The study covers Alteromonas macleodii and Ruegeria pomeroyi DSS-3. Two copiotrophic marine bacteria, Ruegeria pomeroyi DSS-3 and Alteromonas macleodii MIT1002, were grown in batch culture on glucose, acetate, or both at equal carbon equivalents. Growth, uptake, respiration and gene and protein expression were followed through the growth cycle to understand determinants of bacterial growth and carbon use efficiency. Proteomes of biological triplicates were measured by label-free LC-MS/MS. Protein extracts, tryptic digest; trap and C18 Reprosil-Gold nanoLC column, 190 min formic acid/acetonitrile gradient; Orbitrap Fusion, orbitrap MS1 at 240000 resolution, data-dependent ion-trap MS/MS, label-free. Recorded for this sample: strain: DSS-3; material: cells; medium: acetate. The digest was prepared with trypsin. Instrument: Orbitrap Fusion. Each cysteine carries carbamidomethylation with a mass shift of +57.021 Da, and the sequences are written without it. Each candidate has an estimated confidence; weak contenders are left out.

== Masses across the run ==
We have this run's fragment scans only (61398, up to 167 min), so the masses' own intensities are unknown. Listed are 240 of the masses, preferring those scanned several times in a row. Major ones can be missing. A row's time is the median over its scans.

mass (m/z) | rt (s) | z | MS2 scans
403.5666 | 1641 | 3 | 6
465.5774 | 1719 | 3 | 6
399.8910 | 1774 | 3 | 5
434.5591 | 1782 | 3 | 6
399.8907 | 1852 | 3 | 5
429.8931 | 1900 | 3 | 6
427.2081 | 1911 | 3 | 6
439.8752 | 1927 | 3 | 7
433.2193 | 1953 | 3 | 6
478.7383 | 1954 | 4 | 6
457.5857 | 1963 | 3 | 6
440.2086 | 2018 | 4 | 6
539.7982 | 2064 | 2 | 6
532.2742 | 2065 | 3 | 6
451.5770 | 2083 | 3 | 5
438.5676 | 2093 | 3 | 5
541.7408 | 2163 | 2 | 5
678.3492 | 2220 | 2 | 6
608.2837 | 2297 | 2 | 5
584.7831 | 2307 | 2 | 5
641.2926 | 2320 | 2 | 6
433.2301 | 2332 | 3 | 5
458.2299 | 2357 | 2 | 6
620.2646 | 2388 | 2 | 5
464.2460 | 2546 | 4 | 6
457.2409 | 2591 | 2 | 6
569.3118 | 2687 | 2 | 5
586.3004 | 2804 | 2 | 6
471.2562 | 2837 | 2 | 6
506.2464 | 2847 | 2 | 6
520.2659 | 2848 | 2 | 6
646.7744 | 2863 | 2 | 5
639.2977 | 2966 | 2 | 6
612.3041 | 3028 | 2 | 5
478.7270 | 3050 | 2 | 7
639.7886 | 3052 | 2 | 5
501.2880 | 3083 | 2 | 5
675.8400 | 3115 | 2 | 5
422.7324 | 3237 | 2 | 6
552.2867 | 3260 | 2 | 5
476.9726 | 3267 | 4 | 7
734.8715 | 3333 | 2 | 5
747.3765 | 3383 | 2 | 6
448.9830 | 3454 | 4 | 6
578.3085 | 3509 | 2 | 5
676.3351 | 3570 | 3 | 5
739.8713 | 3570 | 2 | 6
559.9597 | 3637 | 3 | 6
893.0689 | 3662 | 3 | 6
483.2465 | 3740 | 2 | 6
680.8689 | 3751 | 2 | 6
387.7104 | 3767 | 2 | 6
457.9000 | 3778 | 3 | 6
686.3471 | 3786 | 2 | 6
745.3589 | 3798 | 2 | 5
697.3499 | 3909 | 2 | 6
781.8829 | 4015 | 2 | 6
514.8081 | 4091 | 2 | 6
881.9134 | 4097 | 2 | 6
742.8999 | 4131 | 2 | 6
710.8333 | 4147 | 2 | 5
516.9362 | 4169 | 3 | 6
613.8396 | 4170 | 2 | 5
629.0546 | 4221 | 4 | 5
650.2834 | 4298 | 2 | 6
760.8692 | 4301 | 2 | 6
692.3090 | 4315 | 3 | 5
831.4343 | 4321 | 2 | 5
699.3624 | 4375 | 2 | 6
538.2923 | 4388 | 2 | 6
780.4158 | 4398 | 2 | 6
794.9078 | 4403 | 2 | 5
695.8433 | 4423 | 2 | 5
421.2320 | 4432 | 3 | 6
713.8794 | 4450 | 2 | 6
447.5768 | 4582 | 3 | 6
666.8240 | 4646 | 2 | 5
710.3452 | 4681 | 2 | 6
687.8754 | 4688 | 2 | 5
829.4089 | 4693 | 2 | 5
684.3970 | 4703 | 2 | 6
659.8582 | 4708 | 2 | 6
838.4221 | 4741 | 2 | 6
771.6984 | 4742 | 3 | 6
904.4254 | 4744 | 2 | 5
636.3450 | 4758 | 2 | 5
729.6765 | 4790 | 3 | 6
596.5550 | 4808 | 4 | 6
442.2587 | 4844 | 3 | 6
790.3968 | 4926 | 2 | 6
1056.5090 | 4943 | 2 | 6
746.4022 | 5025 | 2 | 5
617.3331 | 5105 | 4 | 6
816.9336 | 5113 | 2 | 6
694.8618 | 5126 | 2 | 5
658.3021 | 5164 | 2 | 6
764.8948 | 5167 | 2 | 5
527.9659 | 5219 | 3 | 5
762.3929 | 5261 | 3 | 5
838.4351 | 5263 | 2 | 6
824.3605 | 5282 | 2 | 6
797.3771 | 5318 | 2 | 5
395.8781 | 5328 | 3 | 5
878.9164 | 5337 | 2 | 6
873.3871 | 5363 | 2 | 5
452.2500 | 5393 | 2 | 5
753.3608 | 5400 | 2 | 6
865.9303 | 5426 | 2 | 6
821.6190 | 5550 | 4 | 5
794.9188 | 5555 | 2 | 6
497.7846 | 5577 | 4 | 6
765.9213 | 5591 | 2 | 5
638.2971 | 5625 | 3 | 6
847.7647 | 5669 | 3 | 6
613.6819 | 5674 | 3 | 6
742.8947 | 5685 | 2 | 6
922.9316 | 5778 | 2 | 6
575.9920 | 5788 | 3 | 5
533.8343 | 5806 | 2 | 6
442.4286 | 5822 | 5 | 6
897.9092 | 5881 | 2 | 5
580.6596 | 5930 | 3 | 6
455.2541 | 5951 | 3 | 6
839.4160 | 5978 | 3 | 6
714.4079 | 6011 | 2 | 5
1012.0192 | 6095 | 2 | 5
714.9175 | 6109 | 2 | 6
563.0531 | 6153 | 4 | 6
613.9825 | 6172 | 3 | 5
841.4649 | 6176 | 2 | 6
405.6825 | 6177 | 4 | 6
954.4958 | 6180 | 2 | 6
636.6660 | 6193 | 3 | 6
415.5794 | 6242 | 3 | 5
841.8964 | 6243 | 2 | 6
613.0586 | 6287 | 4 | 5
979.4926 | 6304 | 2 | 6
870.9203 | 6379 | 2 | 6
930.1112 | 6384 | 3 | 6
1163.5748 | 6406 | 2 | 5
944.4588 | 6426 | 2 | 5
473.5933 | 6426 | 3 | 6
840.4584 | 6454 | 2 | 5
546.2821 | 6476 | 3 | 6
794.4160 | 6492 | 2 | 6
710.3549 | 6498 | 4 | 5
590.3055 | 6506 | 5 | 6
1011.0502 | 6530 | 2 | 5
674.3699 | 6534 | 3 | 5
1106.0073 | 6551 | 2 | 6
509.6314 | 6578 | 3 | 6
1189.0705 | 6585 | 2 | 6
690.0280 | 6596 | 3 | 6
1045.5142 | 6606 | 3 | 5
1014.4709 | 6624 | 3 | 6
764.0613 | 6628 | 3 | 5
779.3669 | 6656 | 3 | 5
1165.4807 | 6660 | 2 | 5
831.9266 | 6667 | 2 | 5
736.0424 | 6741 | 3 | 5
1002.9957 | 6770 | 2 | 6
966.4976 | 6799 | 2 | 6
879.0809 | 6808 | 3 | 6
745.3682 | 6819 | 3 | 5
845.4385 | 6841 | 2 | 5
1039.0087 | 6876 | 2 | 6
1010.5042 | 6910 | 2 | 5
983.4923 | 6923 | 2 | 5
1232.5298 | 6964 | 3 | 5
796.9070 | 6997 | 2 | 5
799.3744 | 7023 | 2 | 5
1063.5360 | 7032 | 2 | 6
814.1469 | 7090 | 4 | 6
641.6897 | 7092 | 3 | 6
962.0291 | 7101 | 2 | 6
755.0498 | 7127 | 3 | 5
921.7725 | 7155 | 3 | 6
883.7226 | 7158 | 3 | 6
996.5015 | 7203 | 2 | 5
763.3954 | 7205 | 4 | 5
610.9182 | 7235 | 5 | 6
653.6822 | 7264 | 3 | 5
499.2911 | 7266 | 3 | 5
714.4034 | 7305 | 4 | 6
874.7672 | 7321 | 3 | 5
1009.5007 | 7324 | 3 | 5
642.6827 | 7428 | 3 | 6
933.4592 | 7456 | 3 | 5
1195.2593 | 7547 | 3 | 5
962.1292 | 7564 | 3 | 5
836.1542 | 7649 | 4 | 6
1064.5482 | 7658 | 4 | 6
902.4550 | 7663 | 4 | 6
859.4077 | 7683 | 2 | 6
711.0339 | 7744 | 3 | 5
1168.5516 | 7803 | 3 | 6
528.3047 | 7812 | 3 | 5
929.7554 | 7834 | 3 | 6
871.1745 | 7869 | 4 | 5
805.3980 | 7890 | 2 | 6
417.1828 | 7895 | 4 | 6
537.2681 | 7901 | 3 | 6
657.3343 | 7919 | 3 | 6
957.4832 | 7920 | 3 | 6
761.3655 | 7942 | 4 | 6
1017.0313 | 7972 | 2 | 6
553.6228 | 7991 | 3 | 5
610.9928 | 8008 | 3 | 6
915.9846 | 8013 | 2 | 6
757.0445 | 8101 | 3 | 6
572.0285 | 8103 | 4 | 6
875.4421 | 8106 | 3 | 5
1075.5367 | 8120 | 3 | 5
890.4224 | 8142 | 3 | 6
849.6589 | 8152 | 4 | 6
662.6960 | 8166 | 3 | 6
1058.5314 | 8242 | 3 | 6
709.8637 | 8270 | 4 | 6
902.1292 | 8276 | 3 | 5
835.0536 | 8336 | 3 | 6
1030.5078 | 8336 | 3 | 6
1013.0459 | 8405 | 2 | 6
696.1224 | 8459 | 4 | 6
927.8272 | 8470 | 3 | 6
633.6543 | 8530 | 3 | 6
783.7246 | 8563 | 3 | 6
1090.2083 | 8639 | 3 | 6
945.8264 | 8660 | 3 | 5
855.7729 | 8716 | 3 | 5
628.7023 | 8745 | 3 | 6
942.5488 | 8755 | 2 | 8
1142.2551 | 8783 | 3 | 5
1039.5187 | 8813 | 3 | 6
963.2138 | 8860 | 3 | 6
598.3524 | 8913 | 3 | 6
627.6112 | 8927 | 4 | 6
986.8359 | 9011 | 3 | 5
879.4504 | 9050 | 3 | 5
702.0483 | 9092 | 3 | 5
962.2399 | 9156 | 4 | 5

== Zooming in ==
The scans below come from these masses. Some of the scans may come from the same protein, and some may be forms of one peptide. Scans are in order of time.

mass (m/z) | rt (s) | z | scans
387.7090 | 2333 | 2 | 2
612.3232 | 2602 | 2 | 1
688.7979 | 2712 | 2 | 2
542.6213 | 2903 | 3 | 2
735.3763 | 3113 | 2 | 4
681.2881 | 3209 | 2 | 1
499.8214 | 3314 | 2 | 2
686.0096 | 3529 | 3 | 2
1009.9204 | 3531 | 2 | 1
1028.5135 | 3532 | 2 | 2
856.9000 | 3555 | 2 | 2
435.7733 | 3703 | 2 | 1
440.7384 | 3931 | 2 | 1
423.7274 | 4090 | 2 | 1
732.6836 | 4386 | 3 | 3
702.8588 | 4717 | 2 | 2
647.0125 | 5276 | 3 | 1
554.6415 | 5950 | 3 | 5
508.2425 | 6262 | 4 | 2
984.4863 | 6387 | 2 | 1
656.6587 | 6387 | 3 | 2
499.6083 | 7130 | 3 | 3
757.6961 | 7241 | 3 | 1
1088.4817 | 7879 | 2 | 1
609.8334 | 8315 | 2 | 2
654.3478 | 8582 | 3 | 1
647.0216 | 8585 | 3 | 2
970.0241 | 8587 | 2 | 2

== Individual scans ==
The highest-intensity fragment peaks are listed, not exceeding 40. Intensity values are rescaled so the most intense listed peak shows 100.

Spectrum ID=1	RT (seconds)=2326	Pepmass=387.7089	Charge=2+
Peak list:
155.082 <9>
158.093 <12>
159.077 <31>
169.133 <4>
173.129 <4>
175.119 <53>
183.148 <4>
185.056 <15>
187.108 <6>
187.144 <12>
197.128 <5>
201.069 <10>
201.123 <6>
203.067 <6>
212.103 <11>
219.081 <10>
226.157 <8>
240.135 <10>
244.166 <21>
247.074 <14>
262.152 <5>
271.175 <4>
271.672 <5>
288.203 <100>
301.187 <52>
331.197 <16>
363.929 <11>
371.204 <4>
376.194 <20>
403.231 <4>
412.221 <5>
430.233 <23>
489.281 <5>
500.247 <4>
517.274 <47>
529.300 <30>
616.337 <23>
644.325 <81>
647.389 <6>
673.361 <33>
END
Proposed peptide: TGVNDIR
ID confidence: 99%
Other contenders: none in contention
Source protein: DNA polymerase III subunit gamma/tau (dnaX, Q5LML3)
Peak assignments:
  288.203 y2
  175.119 y1
  517.274 y4
  673.361 y6
  159.077 b2
  616.337 y5
  158.093 y1-17
  240.135 b3-18
  271.175 y2-17
  500.247 y4-17
  403.231 y3

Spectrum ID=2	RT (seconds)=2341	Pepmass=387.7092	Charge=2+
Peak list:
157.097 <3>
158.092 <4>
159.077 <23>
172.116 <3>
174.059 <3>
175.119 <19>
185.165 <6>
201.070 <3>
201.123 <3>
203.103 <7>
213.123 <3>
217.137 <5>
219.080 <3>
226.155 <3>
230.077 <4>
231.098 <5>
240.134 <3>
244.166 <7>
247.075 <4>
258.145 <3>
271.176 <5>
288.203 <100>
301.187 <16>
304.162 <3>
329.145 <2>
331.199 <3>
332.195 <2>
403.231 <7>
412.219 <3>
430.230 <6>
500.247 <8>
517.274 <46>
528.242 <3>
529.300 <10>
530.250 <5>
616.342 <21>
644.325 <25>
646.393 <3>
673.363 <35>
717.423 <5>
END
The same precursor as scan 1 and at about the same time. Recurring here: that scan's b2, y1, y2, y3, y4, y5 and y6.
Proposed peptide: TGVNDIR
ID confidence: 99%
Other contenders: none in contention
Source protein: DNA polymerase III subunit gamma/tau (dnaX, Q5LML3)
Peak assignments:
  288.203 y2
  517.274 y4
  673.363 y6
  159.077 b2
  616.342 y5
  175.119 y1
  500.247 y4-17
  403.231 y3
  271.176 y2-17
  158.092 y1-17
  230.077 internal-ND
  258.145 b3
  157.097 internal-GV
  240.134 b3-18
  329.145 internal-VND

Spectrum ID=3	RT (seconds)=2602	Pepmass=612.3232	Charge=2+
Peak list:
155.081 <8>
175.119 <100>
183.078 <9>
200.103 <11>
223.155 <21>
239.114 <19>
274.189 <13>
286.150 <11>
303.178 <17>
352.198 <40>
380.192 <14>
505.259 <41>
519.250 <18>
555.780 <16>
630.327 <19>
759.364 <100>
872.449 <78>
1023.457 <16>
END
Proposed peptide: ITHIETPEQR
ID confidence: 99%
Other contenders: none in contention
Source protein: DNA polymerase III subunit gamma/tau (dnaX, Q5LML3)
Peak assignments:
  759.364 y6
  175.119 y1
  872.449 y7
  505.259 y8^2
  352.198 b3
  630.327 y5
  239.114 internal-TH
  303.178 y2
  555.780 y9^2
  380.192 internal-HIE
  286.150 y2-17

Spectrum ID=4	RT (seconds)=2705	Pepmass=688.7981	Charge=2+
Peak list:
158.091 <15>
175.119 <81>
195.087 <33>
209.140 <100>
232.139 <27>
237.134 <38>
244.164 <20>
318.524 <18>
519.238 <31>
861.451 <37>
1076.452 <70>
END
Proposed peptide: HVDVM[+15.9949]EMDAASR
ID confidence: 30%
Other contenders: HVDVMEM[+15.9949]DAASR, probability 25%
Source protein: DNA polymerase III subunit gamma/tau (dnaX, Q5LML3), if the peptide is right
Peak assignments for the first candidate:
  209.140 a2
  175.119 y1
  237.134 b2
  158.091 y1-17

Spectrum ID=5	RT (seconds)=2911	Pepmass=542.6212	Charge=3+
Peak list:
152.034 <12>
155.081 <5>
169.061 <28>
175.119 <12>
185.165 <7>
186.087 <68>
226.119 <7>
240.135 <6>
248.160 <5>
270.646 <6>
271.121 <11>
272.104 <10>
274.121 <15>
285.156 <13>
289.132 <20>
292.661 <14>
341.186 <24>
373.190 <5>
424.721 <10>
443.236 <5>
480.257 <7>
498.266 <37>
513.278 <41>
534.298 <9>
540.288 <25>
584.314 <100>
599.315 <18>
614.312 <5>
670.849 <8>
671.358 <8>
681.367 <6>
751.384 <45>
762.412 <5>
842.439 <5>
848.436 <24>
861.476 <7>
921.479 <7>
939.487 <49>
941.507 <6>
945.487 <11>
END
Proposed peptide: RLQDAPPPPNPGGGPR
ID confidence: 99%
Other contenders: none in contention
Source protein: DNA polymerase III subunit gamma/tau (dnaX, Q5LML3)
Peak assignments:
  584.314 b5
  751.384 y8
  513.278 b4
  540.288 y6
  848.436 y9
  341.186 b6^2
  292.661 b5^2
  175.119 y1
  945.487 y10
  424.721 y9^2
  270.646 y6^2
  681.367 b6
  443.236 y5
  155.081 internal-PG

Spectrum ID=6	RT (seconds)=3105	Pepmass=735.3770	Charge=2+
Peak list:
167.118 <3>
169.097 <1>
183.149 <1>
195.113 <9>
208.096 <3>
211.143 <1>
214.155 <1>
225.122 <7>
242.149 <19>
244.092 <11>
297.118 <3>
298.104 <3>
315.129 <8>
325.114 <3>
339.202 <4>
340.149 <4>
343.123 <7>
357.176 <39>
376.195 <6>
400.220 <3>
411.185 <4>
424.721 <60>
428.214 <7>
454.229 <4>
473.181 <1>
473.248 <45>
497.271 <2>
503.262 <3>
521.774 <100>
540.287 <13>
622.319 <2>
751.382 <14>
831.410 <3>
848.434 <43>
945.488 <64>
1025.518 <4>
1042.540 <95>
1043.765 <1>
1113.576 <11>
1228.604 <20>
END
Relative to scan 5, the neutral mass is about 156.10 Da lighter. The peaks in common include scan 5's y6, y8, y9, y9^2 and y10. Moved by the same mass: that scan's b4 to 357.176 (b3 here), b5 to 428.214 (b4 here).
Proposed peptide: LQDAPPPPNPGGGPR
ID confidence: 99%
Other contenders: none in contention
Source protein: DNA polymerase III subunit gamma/tau (dnaX, Q5LML3)
Peak assignments:
  521.774 y11^2
  1042.540 y11
  945.488 y10
  424.721 y9^2
  473.248 y10^2
  848.434 y9
  357.176 b3
  1228.604 y13
  242.149 b2
  751.382 y8
  540.287 y6
  1113.576 y12
  244.092 internal-QD
  195.113 internal-PP
  315.129 internal-QDA
  225.122 b2-17
  428.214 b4
  376.195 y8^2
  411.185 b4-17
  340.149 b3-17
  1025.518 y11-17
  400.220 a4
  831.410 y9-17
  167.118 internal-PP-28
  503.262 internal-PPPPN
  622.319 b6
  169.097 internal-AP
  214.155 a2

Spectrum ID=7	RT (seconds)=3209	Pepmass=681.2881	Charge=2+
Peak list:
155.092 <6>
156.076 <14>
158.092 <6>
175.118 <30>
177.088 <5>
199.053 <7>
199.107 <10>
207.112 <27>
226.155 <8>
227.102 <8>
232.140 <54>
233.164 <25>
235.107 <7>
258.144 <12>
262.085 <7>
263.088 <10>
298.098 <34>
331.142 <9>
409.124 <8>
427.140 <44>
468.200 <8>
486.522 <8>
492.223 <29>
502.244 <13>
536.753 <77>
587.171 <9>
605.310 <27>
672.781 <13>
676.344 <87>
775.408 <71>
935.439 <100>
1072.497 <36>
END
Proposed peptide: CEHCVAIMEGR
ID confidence: 99%
Other contenders: none in contention
Source protein: DNA polymerase III subunit gamma/tau (dnaX, Q5LML3)
Peak assignments:
  935.439 y8
  676.344 y6
  536.753 y9^2
  775.408 y7
  232.140 y2
  427.140 b3
  1072.497 y9
  298.098 internal-HC
  175.118 y1
  492.223 y4
  605.310 y5
  672.781 prec-17^2
  331.142 internal-CVA
  587.171 b4
  468.200 internal-HCVA
  409.124 b3-18
  262.085 a2
  158.092 y1-17

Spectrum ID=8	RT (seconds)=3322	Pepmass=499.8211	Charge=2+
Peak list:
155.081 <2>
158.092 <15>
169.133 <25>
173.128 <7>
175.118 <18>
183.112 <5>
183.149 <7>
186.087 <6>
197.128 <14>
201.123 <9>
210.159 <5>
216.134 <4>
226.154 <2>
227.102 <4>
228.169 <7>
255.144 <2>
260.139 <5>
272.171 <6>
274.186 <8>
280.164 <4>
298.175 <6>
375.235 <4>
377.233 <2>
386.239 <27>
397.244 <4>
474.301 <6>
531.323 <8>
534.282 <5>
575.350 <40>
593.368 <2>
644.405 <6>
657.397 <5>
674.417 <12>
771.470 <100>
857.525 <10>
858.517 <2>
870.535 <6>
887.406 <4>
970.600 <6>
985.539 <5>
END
Proposed peptide: KVPVTVLSR
ID confidence: 99%
Other contenders: none in contention
Source protein: DNA polymerase III subunit gamma/tau (dnaX, Q5LML3)
Peak assignments:
  771.470 y7
  575.350 y5
  386.239 y7^2
  169.133 internal-VP-28
  175.118 y1
  158.092 y1-17
  197.128 internal-VP
  674.417 y6
  201.123 internal-VT
  228.169 b2
  173.128 internal-VT-28
  870.535 y8
  474.301 y4
  298.175 internal-PVT
  657.397 y6-17
  210.159 b2-18
  183.112 internal-VT-18
  397.244 internal-VPVT
  280.164 internal-PVT-18
  375.235 y3
  377.233 y7-18^2

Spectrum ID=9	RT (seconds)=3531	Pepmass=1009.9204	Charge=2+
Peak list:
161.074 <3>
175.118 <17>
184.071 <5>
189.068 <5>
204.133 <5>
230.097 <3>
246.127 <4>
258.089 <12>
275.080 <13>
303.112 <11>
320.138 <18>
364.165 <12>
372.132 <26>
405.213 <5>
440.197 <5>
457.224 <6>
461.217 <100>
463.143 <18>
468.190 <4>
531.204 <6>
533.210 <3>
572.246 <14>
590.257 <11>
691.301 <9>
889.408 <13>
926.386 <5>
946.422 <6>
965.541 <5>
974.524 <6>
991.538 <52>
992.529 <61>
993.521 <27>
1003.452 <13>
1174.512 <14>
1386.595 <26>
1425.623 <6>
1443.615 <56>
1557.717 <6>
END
Proposed peptide: GMNCIGPDGNGGPTTEPCGK
ID confidence: 99%
Other contenders: none in contention
Source protein: DNA polymerase III subunit gamma/tau (dnaX, Q5LML3)
Peak assignments:
  461.217 y4
  1443.615 y15
  1386.595 y14
  463.143 b4
  572.246 y5-18
  1174.512 y12
  275.080 internal-NC
  889.408 y8
  1003.452 y10
  258.089 internal-PC
  364.165 y3
  590.257 y5
  303.112 b3
  691.301 y6
  946.422 y9
  189.068 b2
  204.133 y2
  161.074 a2
  230.097 internal-PC-28

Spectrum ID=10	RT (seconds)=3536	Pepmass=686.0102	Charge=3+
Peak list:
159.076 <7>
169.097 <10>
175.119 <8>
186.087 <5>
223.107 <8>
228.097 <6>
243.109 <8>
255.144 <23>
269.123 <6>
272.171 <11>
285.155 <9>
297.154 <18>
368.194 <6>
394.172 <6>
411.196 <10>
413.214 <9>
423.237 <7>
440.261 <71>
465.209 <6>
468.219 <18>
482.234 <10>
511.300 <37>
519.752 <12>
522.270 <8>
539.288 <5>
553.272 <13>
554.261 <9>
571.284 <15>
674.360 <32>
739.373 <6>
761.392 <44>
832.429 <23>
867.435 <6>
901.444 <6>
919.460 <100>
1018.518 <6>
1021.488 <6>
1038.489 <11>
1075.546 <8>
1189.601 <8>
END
Proposed peptide: VGQGASAPAQNGVSASYAPAPR
ID confidence: 99%
Other contenders: none in contention
Source protein: DNA polymerase III subunit gamma/tau (dnaX, Q5LML3)
Peak assignments:
  919.460 y9
  440.261 y4
  761.392 y7
  511.300 y5
  674.360 y6
  832.429 y8
  255.144 y2-17
  468.219 internal-PAQNG
  297.154 internal-PAQ
  571.284 b7
  553.272 b7-18
  272.171 y2
  1038.489 b12
  482.234 b6-18
  411.196 internal-PAQN
  169.097 internal-AP
  554.261 b7-17
  413.214 b5
  285.155 b3
  1075.546 y11
  1189.601 y12
  175.119 y1
  243.109 internal-QN
  423.237 y4-17
  159.076 internal-AS
  368.194 internal-APAQ
  739.373 b9
  867.435 b10
  901.444 y9-18
  186.087 internal-GQ

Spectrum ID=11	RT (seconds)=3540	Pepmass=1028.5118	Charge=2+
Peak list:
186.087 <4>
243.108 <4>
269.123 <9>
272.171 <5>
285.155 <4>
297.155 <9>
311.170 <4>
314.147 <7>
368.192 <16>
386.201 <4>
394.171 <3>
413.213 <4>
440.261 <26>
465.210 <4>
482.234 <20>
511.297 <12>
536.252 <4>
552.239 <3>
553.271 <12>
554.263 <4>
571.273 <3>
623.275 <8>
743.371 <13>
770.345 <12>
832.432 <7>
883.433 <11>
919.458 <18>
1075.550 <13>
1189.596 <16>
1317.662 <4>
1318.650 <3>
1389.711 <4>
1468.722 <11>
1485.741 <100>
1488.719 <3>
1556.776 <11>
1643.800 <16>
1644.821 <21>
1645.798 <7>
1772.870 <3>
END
Same neutral mass as scan 10, at another charge and at about the same time. Recurring here: that scan's b5, y2, y4, y5, y8, y9, y11 and y12.
Proposed peptide: VGQGASAPAQNGVSASYAPAPR
ID confidence: 99%
Other contenders: none in contention
Source protein: DNA polymerase III subunit gamma/tau (dnaX, Q5LML3)
Peak assignments:
  1485.741 y15
  440.261 y4
  482.234 b6-18
  919.458 y9
  1643.800 y17
  368.192 internal-APAQ
  1189.596 y12
  743.371 y15^2
  1075.550 y11
  511.297 y5
  553.271 b7-18
  1556.776 y16
  1468.722 y15-17
  297.155 internal-PAQ
  832.432 y8
  314.147 internal-AQN
  272.171 y2
  285.155 b3
  243.108 internal-QN
  1317.662 y13
  186.087 internal-GQ
  413.213 b5

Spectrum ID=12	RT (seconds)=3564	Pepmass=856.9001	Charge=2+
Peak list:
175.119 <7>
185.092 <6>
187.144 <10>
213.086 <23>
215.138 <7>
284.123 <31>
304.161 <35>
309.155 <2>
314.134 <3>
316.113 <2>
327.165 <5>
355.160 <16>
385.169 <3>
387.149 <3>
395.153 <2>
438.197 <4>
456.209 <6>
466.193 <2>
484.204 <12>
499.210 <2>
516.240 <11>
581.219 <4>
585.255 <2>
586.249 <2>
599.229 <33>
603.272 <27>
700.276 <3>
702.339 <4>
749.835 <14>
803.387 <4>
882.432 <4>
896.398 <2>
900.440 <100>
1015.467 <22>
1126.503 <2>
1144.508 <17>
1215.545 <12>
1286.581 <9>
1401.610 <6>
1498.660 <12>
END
Proposed peptide: ITPDAAEDPTVSPDER
ID confidence: 99%
Other contenders: none in contention
Source protein: DNA polymerase III subunit gamma/tau (dnaX, Q5LML3)
Peak assignments:
  900.440 y8
  304.161 y2
  599.229 internal-PDAAED
  284.123 internal-PDA
  603.272 y5
  213.086 internal-PD
  1015.467 y9
  1144.508 y10
  355.160 internal-PDAA
  749.835 y14^2
  1215.545 y11
  484.204 internal-PDAAE
  1498.660 y14
  516.240 y4
  187.144 a2
  1286.581 y12
  215.138 b2
  175.119 y1
  1401.610 y13
  185.092 internal-SP
  803.387 y7
  702.339 y6
  882.432 y8-18
  387.149 internal-DAAE
  385.169 internal-TPDA
  314.134 internal-TPD
  586.249 y5-17
  585.255 y5-18
  499.210 y4-17
  1126.503 y10-18
  316.113 internal-AED

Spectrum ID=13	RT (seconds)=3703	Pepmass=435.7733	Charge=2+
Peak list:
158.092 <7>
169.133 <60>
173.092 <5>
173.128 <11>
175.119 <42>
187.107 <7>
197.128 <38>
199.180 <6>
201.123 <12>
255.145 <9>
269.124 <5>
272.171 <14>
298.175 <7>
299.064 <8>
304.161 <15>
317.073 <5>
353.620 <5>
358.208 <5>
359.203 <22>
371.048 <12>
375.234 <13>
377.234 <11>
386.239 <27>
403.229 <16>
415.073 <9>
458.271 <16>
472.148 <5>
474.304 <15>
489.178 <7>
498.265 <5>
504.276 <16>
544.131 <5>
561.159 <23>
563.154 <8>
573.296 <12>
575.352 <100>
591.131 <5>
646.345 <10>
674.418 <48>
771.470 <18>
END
Compared with scan 8, the neutral mass is about 128.10 Da lighter. Recurring here: that scan's y1, y3, y4, y5, y6, y7 and y7^2.
Proposed peptide: VPVTVLSR
ID confidence: 99%
Other contenders: none in contention
Source protein: DNA polymerase III subunit gamma/tau (dnaX, Q5LML3)
Peak assignments:
  575.352 y5
  169.133 a2
  674.418 y6
  175.119 y1
  197.128 b2
  386.239 y7^2
  771.470 y7
  474.304 y4
  375.234 y3
  201.123 internal-VT
  377.234 y7-18^2
  173.128 internal-VT-28
  158.092 y1-17
  298.175 internal-PVT
  358.208 y3-17

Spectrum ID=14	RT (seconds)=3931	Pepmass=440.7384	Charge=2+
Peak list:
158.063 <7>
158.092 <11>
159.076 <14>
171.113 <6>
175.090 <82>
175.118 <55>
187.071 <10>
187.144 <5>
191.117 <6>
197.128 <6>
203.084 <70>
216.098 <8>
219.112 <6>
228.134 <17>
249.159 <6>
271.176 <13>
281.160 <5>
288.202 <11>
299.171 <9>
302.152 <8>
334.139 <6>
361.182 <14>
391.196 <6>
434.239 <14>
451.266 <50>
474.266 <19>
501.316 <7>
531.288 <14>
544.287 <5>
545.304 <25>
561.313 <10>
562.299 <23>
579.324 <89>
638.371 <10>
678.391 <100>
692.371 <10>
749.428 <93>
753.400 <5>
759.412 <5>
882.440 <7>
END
Proposed peptide: MAVQYLR
ID confidence: 99%
Other contenders: none in contention
Source protein: Poly(3-hydroxyalkanoate) polymerase (phaC, Q5LTW8)
Peak assignments:
  678.391 y5
  749.428 y6
  579.324 y4
  175.090 a2
  203.084 b2
  175.118 y1
  451.266 y3
  562.299 y4-17
  228.134 internal-VQ
  434.239 y3-17
  271.176 y2-17
  158.092 y1-17
  288.202 y2
  561.313 y4-18
  299.171 internal-AVQ
  302.152 b3
  391.196 internal-VQY
  171.113 internal-AV

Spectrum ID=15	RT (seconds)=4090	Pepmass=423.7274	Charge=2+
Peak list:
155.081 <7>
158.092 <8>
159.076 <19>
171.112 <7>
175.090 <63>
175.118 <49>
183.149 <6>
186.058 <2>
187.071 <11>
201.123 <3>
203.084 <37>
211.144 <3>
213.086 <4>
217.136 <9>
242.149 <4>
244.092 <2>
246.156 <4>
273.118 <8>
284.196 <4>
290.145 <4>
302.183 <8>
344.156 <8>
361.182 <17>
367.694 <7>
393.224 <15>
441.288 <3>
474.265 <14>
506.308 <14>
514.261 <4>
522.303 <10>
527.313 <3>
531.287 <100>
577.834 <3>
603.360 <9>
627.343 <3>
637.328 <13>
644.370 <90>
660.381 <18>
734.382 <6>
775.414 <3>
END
Proposed peptide: AMLGLADR
ID confidence: 99%
Other contenders: none in contention
Source protein: DNA polymerase III subunit gamma/tau (dnaX, Q5LML3)
Peak assignments:
  531.287 y5
  644.370 y6
  175.090 a2
  175.118 y1
  203.084 b2
  159.076 internal-AD-28
  361.182 y3
  474.265 y4
  187.071 internal-AD
  344.156 y3-17
  158.092 y1-17
  273.118 y2-17
  171.112 internal-LG
  242.149 internal-GLA
  290.145 y2
  514.261 y5-17
  284.196 internal-LGL
  627.343 y6-17
  775.414 y7

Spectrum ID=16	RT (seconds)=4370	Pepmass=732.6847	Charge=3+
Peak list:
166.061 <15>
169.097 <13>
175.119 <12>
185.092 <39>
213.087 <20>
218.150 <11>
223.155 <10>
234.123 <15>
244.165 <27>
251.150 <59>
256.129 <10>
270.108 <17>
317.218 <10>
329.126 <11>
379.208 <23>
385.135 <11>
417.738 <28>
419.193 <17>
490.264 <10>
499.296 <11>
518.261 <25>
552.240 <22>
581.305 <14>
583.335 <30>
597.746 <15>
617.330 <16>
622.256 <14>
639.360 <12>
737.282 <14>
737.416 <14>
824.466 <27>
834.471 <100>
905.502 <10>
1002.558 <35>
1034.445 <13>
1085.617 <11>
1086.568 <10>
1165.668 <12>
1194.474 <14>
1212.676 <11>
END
Proposed peptide: DPGDSQHPSLCPAPGTYVVAK
ID confidence: 99%
Other contenders: none in contention
Source protein: Poly(3-hydroxyalkanoate) polymerase (phaC, Q5LTW8)
Peak assignments:
  834.471 y8
  185.092 a2
  1002.558 y10
  417.738 y8^2
  518.261 internal-PGTYV
  213.087 b2
  270.108 b3
  419.193 internal-PGTY
  617.330 internal-PGTYVV
  597.746 b11^2
  737.282 b7
  622.256 internal-PGDSQH
  737.416 y7
  1194.474 b11
  169.097 internal-PA
  1034.445 b10
  385.135 b4
  329.126 internal-CPA
  218.150 y2
  317.218 y3
  256.129 internal-PGT
  905.502 y9

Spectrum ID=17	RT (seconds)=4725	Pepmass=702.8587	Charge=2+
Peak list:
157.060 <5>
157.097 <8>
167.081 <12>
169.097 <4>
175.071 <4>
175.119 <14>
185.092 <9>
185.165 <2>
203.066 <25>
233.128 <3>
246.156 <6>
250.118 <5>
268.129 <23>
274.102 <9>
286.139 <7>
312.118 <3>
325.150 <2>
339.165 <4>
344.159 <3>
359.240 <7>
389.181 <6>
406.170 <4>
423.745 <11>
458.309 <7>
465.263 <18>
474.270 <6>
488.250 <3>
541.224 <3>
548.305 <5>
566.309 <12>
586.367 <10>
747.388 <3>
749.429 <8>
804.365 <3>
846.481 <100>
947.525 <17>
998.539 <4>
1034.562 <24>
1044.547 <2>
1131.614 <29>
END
Proposed peptide: SDAPSTPYQVLAR
ID confidence: 99%
Other contenders: none in contention
Source protein: DNA polymerase III subunit gamma/tau (dnaX, Q5LML3)
Peak assignments:
  846.481 y7
  1131.614 y10
  203.066 b2
  1034.562 y9
  268.129 internal-PST-18
  465.263 y8-18^2
  947.525 y8
  175.119 y1
  566.309 y10^2
  167.081 internal-PS-18
  423.745 y7^2
  586.367 y5
  274.102 b3
  185.092 internal-PS
  749.429 y6
  157.097 internal-PS-28
  458.309 y4
  286.139 internal-PST
  359.240 y3
  389.181 internal-PYQ
  474.270 y8^2
  246.156 y2
  175.071 a2
  169.097 internal-AP
  488.250 internal-PYQV
  541.224 b6-18

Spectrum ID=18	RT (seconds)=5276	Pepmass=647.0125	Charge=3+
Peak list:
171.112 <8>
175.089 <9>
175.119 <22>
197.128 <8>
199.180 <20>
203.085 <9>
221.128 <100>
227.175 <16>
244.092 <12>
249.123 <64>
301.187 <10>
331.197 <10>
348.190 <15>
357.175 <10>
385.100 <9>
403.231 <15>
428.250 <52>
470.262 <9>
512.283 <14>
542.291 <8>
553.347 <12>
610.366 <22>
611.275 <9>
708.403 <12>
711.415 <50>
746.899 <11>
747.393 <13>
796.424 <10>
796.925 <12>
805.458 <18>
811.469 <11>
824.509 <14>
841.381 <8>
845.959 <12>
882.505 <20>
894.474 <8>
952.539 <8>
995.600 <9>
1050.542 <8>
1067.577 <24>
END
Proposed peptide: TFVVSESGHIAGIVNPPSK
ID confidence: 99%
Other contenders: none in contention
Source protein: Poly(3-hydroxyalkanoate) polymerase (phaC, Q5LTW8)
Peak assignments:
  221.128 a2
  249.123 b2
  428.250 y4
  882.505 y9
  348.190 b3
  747.393 b15-18^2
  845.959 y17^2
  796.925 y16^2+i
  746.899 y15^2
  811.469 y8
  796.424 y16^2
  331.197 y3
  995.600 y10
  542.291 y5
Further peaks fit a co-eluting peptide: AVTHSDFTYLPPVPNPGK (3+, m/z 647.33): b2 171.112, y3 301.187, y5 512.283, b6 611.275, y7 708.403, y8 805.458

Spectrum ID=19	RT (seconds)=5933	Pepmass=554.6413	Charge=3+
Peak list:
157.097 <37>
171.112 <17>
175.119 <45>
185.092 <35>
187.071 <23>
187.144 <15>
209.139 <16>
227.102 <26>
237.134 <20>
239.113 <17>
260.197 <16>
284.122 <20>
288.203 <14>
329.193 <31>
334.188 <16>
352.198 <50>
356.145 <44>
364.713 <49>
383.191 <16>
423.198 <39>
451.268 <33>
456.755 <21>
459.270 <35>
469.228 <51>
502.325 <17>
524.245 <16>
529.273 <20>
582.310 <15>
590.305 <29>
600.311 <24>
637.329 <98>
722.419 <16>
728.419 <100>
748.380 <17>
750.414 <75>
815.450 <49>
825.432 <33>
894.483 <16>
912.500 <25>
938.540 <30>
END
Proposed peptide: LTHVADLPSPEELIK
ID confidence: 99%
Other contenders: none in contention
Source protein: DNA polymerase III subunit gamma/tau (dnaX, Q5LML3)
Peak assignments:
  728.419 y6
  637.329 b6
  750.414 b7
  469.228 internal-PEEL
  352.198 b3
  364.713 y6^2
  815.450 y7
  356.145 internal-PEE
  423.198 internal-HVAD
  157.097 internal-PS-28
  185.092 internal-PS
  451.268 b4
  227.102 internal-PE
  912.500 y8
  187.071 internal-AD
  456.755 y8^2
  237.134 internal-HV
  502.325 y4
  171.112 internal-VA
  239.113 internal-TH
  260.197 y2
  209.139 internal-HV-28
  722.419 a7
  334.188 b3-18
  187.144 y3^2
  582.310 internal-PEELI

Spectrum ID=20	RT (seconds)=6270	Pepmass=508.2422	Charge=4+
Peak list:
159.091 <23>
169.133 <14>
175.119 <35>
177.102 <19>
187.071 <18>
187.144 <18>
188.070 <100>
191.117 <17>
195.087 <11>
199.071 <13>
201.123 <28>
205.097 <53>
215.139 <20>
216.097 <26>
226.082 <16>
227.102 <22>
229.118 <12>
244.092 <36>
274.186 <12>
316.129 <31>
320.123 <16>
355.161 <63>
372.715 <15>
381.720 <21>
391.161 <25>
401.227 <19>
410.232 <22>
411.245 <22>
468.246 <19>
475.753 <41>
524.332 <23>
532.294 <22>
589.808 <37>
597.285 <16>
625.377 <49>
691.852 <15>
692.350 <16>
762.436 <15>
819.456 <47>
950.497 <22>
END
Proposed peptide: NEFAGEGFDLMGHTLHVR
ID confidence: 99%
Other contenders: none in contention
Source protein: Poly(3-hydroxyalkanoate) polymerase (phaC, Q5LTW8)
Peak assignments:
  205.097 internal-GF
  625.377 y5
  819.456 y7
  475.753 y8^2
  589.808 y10^2
  244.092 b2
  175.119 y1
  201.123 internal-DL-28
  216.097 a2
  391.161 b3
  524.332 y4
  411.245 y3
  410.232 y7^2
  950.497 y8
  532.294 y9^2
  381.720 y6^2
  215.139 internal-TL
  401.227 y7-18^2
  177.102 internal-GF-28
  187.144 internal-TL-28
  187.071 internal-GE
  320.123 internal-GFD
  226.082 b2-18
  692.350 y12^2+i
  762.436 y6
  691.852 y12^2
  372.715 y6-18^2
  229.118 internal-DL
  274.186 y2
  195.087 internal-GH

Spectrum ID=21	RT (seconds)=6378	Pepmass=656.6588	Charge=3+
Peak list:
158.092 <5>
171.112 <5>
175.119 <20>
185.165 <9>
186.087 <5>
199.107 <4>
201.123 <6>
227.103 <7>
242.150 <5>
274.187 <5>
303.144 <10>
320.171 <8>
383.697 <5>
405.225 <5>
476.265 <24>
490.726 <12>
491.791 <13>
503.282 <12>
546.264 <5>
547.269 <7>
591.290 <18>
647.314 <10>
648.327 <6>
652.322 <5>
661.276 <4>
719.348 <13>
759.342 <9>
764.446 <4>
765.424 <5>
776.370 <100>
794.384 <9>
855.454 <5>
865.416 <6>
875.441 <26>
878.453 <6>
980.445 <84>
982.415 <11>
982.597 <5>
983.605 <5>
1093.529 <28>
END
Proposed peptide: YRPETFADLVGQDAMVR
ID confidence: 99%
Other contenders: none in contention
Source protein: DNA polymerase III subunit gamma/tau (dnaX, Q5LML3)
Peak assignments:
  776.370 y7
  980.445 b8
  1093.529 b9
  875.441 y8
  476.265 y4
  175.119 y1
  591.290 y5
  719.348 y6
  490.726 b8^2
  303.144 b2-17
  647.314 b5
  794.384 b6
  759.342 y7-17
  320.171 b2
  227.103 internal-PE
  547.269 b9^2
  865.416 b7
  186.087 internal-GQ
  274.187 y2
  652.322 y12-18^2
  546.264 b4
  405.225 y3
  158.092 y1-17
  199.107 internal-PE-28

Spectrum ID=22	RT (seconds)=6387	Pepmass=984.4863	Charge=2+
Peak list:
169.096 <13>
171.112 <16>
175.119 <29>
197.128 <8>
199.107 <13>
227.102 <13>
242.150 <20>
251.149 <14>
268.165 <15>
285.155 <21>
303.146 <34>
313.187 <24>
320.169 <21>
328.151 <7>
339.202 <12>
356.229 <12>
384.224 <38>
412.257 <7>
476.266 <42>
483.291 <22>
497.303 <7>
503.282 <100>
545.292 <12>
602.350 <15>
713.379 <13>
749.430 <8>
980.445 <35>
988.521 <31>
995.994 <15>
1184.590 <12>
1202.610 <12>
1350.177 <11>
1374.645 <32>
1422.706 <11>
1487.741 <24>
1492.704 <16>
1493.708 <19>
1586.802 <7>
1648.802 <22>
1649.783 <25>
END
Same neutral mass as scan 21, in a different charge state and at about the same time. Shared peaks include scan 21's b2, b8, y1 and y4.
Proposed peptide: YRPETFADLVGQDAMVR
ID confidence: 90%
Other contenders: none in contention
Source protein: DNA polymerase III subunit gamma/tau (dnaX, Q5LML3)
Peak assignments:
  476.266 y4
  980.445 b8
  303.146 b2-17
  988.521 y9
  175.119 y1
  1648.802 y15
  320.169 b2
  285.155 internal-VGQ
  1493.708 b13+i
  1492.704 b13
  1422.706 y13
  328.151 internal-PET

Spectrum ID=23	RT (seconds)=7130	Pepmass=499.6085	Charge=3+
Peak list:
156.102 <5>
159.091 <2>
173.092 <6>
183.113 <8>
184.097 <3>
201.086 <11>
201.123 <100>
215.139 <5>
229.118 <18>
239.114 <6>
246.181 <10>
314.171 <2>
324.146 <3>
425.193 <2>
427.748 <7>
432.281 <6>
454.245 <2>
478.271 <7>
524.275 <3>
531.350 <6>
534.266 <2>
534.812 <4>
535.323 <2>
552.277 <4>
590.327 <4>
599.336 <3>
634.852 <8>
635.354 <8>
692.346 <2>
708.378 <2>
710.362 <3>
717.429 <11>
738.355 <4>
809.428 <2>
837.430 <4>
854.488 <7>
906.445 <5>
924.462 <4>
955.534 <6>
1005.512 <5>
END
Proposed peptide: DLAEITHWVSVVK
ID confidence: 99%
Other contenders: none in contention
Source protein: DNA polymerase III subunit gamma/tau (dnaX, Q5LML3)
Peak assignments:
  201.123 a2
  229.118 b2
  201.086 internal-AE
  717.429 y6
  246.181 y2
  635.354 y11^2+i
  634.852 y11^2
  854.488 y7
  427.748 y7^2
  478.271 y8^2
  955.534 y8
  432.281 y4
  531.350 y5
  173.092 internal-AE-28
  239.114 internal-TH
  215.139 internal-IT
  534.812 y9^2
  590.327 y10-18^2
  524.275 b5-18
  324.146 internal-HW
  599.336 y10^2
  425.193 internal-THW
  314.171 internal-LAE
  159.091 Imm-W

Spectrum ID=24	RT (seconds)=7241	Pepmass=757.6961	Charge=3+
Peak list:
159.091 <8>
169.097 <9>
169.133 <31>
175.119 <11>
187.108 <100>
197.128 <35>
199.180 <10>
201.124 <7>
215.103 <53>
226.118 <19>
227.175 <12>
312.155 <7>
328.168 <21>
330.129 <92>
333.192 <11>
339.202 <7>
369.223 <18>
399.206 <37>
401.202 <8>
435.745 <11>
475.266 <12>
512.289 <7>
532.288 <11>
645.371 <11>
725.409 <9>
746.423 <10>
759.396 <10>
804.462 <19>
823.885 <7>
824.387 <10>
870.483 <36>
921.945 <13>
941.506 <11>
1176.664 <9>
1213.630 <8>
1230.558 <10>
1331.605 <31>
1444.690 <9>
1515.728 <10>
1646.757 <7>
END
Proposed peptide: DVDVPVMAITCETDHIAAWK
ID confidence: 99%
Other contenders: none in contention
Source protein: Poly(3-hydroxyalkanoate) polymerase (phaC, Q5LTW8)
Peak assignments:
  187.108 a2
  330.129 b3
  215.103 b2
  399.206 internal-PVMA
  197.128 internal-VP
  1331.605 y11
  169.133 internal-VP-28
  328.168 internal-PVM
  921.945 y16^2
  475.266 y4
  333.192 y2
  1230.558 y10
  1515.728 y13
  824.387 y14^2+i
  1444.690 y12
  725.409 y6
  159.091 Imm-W
  312.155 internal-DVP
  1646.757 y14
  823.885 y14^2
  512.289 internal-PVMAI
Further peaks fit a co-eluting peptide: ISEVLDKLDEALAPQLYPPR (3+, m/z 756.41): y1 175.119, b2 201.124, y3 369.223, y4 532.288, y5 645.371, y7 870.483, b11 1213.630

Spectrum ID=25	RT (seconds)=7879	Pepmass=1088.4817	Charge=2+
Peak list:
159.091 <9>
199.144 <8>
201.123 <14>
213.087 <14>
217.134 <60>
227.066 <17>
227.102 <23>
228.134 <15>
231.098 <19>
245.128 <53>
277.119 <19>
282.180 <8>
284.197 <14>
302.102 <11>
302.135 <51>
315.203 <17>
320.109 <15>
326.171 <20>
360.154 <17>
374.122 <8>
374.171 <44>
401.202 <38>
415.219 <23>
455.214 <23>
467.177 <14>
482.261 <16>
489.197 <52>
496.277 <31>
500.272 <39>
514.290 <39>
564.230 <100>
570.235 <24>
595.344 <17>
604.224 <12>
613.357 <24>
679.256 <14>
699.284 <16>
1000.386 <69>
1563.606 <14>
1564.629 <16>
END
Proposed peptide: VVTEALPEVEDEWDPFEDG
ID confidence: 90%
Other contenders: none in contention
Source protein: DNA polymerase III subunit gamma/tau (dnaX, Q5LML3)
Peak assignments:
  564.230 y5
  489.197 internal-DPFE
  302.135 internal-TEA
  374.171 internal-PFE
  500.272 b5
  401.202 internal-VTEA
  613.357 b6
  455.214 internal-PEVE
  415.219 internal-TEAL
  326.171 internal-PEV
  360.154 internal-DPF
  595.344 b6-18
  699.284 internal-PEVEDE
  482.261 b5-18
  320.109 y3
  1563.606 y13
  679.256 y6
  467.177 y4
  302.102 y3-18
  159.091 Imm-W
  282.180 b3-18
  374.122 internal-EDE
  199.144 b2

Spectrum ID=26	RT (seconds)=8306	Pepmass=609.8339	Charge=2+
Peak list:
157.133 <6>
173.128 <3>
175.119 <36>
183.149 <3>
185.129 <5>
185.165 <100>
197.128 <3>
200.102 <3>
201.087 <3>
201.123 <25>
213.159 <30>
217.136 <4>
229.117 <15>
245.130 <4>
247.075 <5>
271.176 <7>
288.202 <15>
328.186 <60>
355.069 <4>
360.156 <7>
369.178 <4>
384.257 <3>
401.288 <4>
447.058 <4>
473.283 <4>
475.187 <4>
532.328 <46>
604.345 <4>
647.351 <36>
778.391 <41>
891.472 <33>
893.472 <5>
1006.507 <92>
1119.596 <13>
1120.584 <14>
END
Proposed peptide: VLDLMDMILR
ID confidence: 99%
Other contenders: none in contention
Source protein: DNA polymerase III subunit gamma/tau (dnaX, Q5LML3)
Peak assignments:
  185.165 a2
  1006.507 y8
  328.186 b3
  532.328 y4
  778.391 y6
  175.119 y1
  647.351 y5
  891.472 y7
  213.159 b2
  201.123 internal-LD-28
  229.117 internal-LD
  288.202 y2
  1119.596 y9
  360.156 internal-DLM
  271.176 y2-17
  247.075 internal-MD
  217.136 internal-LM-28
  245.130 internal-LM
  475.187 internal-DLMD
  401.288 y3
  384.257 y3-17

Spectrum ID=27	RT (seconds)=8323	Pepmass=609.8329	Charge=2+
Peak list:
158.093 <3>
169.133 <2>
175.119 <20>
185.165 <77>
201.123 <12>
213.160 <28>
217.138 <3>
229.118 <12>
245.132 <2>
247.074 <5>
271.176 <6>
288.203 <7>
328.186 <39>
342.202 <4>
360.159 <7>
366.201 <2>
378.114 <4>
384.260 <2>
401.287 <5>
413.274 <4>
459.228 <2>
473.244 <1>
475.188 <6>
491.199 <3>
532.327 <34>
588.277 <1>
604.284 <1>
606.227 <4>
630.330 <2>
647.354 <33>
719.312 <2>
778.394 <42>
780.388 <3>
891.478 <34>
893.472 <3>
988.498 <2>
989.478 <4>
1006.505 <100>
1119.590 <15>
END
Same precursor as scan 26 and at about the same time. The peaks in common include that scan's y2, y3, y4, y5, y6, y7, y8 and y9.
Proposed peptide: VLDLMDMILR
ID confidence: 99%
Other contenders: none in contention
Source protein: DNA polymerase III subunit gamma/tau (dnaX, Q5LML3)
Peak assignments:
  1006.505 y8
  185.165 a2
  778.394 y6
  328.186 b3
  532.327 y4
  891.478 y7
  647.354 y5
  213.160 b2
  175.119 y1
  1119.590 y9
  201.123 internal-LD-28
  229.118 internal-LD
  360.159 internal-DLM
  288.203 y2
  475.188 internal-DLMD
  271.176 y2-17
  247.074 internal-MD
  401.287 y3
  378.114 internal-MDM
  989.478 y8-17
  342.202 internal-LDL
  217.138 internal-LM-28
  491.199 internal-LMDM
  158.093 y1-17
  245.132 internal-LM
  384.260 y3-17
  988.498 y8-18
  630.330 y5-17
  473.244 internal-LDLM

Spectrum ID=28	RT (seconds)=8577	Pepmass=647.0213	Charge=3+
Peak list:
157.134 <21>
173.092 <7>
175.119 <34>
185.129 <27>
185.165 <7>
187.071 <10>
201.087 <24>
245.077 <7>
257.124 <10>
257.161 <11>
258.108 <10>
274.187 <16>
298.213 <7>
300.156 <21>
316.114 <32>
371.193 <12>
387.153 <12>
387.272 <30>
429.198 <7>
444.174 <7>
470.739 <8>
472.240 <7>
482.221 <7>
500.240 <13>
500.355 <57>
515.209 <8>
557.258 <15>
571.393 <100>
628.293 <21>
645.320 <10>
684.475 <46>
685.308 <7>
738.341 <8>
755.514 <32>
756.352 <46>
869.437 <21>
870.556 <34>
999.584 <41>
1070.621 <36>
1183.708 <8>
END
Proposed peptide: IADAEGAQIAEDALALIVR
ID confidence: 99%
Other contenders: none in contention
Source protein: DNA polymerase III subunit gamma/tau (dnaX, Q5LML3)
Peak assignments:
  571.393 y5
  500.355 y4
  684.475 y6
  756.352 b8
  999.584 y9
  1070.621 y10
  175.119 y1
  316.114 internal-DAE
  755.514 y7
  387.272 y3
  185.129 b2
  201.087 internal-AE
  869.437 b9
  628.293 b7
  157.134 a2
  300.156 b3
  274.187 y2
  557.258 b6
  500.240 b5
  371.193 b4
  387.153 internal-ADAE
  257.161 y2-17
  187.071 internal-AD
  257.124 internal-GAQ
  258.108 internal-ADA
  738.341 b8-18
  1183.708 y11
  245.077 internal-ED
  482.221 b5-18
  472.240 a5
  298.213 internal-LAL
  173.092 internal-AE-28
  429.198 internal-IAED

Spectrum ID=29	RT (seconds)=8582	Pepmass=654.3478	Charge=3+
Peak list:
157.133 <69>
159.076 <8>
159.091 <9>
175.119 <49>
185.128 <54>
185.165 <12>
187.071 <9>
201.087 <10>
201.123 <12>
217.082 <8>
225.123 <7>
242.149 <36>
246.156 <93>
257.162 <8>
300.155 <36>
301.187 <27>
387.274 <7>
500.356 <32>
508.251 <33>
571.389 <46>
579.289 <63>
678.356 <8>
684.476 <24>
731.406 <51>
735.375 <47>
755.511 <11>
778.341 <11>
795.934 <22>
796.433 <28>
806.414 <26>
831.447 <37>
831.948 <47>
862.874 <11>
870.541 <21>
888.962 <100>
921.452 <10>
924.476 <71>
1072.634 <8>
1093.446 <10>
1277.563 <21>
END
Against scan 28, this peptide measures about 21.98 Da heavier. Shared peaks include scan 28's b2, b3, y1, y3, y4, y5, y6 and y7.
Proposed peptide: IADAEGAQIAEDALALIVR, carrying a sodium ion in place of a proton (+21.982 Da) at an undetermined site
ID confidence: 90%
Other contenders: none in contention
Source protein: DNA polymerase III subunit gamma/tau (dnaX, Q5LML3)
Peak assignments:
  888.962 y17^2
  924.476 y18^2
  157.133 a2
  185.128 b2
  731.406 y14^2
  175.119 y1
  831.948 y16^2+i
  571.389 y5
  831.447 y16^2
  300.155 b3
  242.149 internal-QI
  500.356 y4
  796.433 y15^2+i
  684.476 y6
  795.934 y15^2
  1277.563 b13
  870.541 y8
  755.511 y7
  201.087 internal-AE
  187.071 internal-AD
  257.162 y2-17
  159.076 internal-AD-28
  387.274 y3

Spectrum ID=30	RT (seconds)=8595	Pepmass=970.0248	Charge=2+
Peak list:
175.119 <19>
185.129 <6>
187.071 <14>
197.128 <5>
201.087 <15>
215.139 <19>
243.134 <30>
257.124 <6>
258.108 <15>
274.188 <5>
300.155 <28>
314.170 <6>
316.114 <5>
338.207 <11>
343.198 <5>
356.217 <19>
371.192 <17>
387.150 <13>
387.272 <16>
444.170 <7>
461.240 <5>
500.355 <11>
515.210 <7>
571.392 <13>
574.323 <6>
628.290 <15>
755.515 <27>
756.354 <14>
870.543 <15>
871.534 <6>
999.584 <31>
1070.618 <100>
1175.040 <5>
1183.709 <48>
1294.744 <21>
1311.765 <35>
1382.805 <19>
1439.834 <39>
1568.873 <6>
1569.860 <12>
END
The same neutral mass as scan 28, in a different charge state and at about the same time. The peaks in common include scan 28's y2, y3, y4, y5, y7, y9, y10 and y11.
Proposed peptide: IADAEGAQIAEDALALIVR
ID confidence: 99%
Other contenders: none in contention
Source protein: DNA polymerase III subunit gamma/tau (dnaX, Q5LML3)
Peak assignments:
  1070.618 y10
  1183.709 y11
  1439.834 y14
  1311.765 y12
  999.584 y9
  300.155 b3
  755.515 y7
  1294.744 y12-17
  1382.805 y13
  175.119 y1
  371.192 b4
  387.272 y3
  628.290 b7
  870.543 y8
  258.108 internal-ADA
  201.087 internal-AE
  187.071 internal-AD
  756.354 b8
  571.392 y5
  387.150 internal-ADAE
  500.355 y4
  1568.873 y15
  185.129 b2
  314.170 internal-IAE
  257.124 internal-GAQ
  316.114 internal-DAE
  274.188 y2
  343.198 a4

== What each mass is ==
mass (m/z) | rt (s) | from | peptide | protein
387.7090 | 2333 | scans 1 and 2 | TGVNDIR | dnaX
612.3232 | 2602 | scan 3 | ITHIETPEQR | dnaX
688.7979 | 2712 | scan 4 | HVDVM[+15.9949]EMDAASR (only a guess) | dnaX, if the peptide is right
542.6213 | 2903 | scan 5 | RLQDAPPPPNPGGGPR | dnaX
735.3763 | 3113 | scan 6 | LQDAPPPPNPGGGPR | dnaX
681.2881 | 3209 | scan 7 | CEHCVAIMEGR | dnaX
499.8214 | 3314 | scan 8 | KVPVTVLSR | dnaX
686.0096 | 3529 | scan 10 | VGQGASAPAQNGVSASYAPAPR | dnaX
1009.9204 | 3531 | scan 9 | GMNCIGPDGNGGPTTEPCGK | dnaX
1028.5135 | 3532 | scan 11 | VGQGASAPAQNGVSASYAPAPR | dnaX
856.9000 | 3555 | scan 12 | ITPDAAEDPTVSPDER | dnaX
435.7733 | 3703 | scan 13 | VPVTVLSR | dnaX
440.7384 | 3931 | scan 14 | MAVQYLR | phaC
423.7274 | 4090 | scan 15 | AMLGLADR | dnaX
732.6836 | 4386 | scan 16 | DPGDSQHPSLCPAPGTYVVAK | phaC
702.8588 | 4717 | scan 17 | SDAPSTPYQVLAR | dnaX
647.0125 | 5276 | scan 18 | TFVVSESGHIAGIVNPPSK | phaC
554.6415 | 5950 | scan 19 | LTHVADLPSPEELIK | dnaX
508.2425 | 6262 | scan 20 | NEFAGEGFDLMGHTLHVR | phaC
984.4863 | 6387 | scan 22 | YRPETFADLVGQDAMVR | dnaX
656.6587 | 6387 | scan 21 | YRPETFADLVGQDAMVR | dnaX
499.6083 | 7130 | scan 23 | DLAEITHWVSVVK | dnaX
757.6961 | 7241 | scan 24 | DVDVPVMAITCETDHIAAWK | phaC
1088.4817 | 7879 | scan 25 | VVTEALPEVEDEWDPFEDG | dnaX
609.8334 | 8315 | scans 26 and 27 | VLDLMDMILR | dnaX
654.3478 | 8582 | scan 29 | IADAEGAQIAEDALALIVR, carrying a sodium ion in place of a proton (+21.982 Da) at an undetermined site | dnaX
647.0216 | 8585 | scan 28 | IADAEGAQIAEDALALIVR | dnaX
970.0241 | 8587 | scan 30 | IADAEGAQIAEDALALIVR | dnaX

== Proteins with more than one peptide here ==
- Scans 1, 2, 3, 5, 6, 7, 8, 9, 10, 11, 12, 13, 15, 17, 19, 21, 22, 23, 25, 26, 27, 28, 29 and 30: 18 peptides of DNA polymerase III subunit gamma/tau (dnaX, Q5LML3). These scans cover residues 2-14, 16-32, 67-97, 110-116, 172-180, 201-219, 250-257, 260-269, 295-323, 369-421, 552-561 and 565-583 of its 583 residues. Scan 4 may belong here too.
- Scans 14, 16, 18, 20 and 24: 5 peptides of Poly(3-hydroxyalkanoate) polymerase (phaC, Q5LTW8). These scans cover residues 446-452, 458-495, 510-528 and 577-597 of its 600 residues.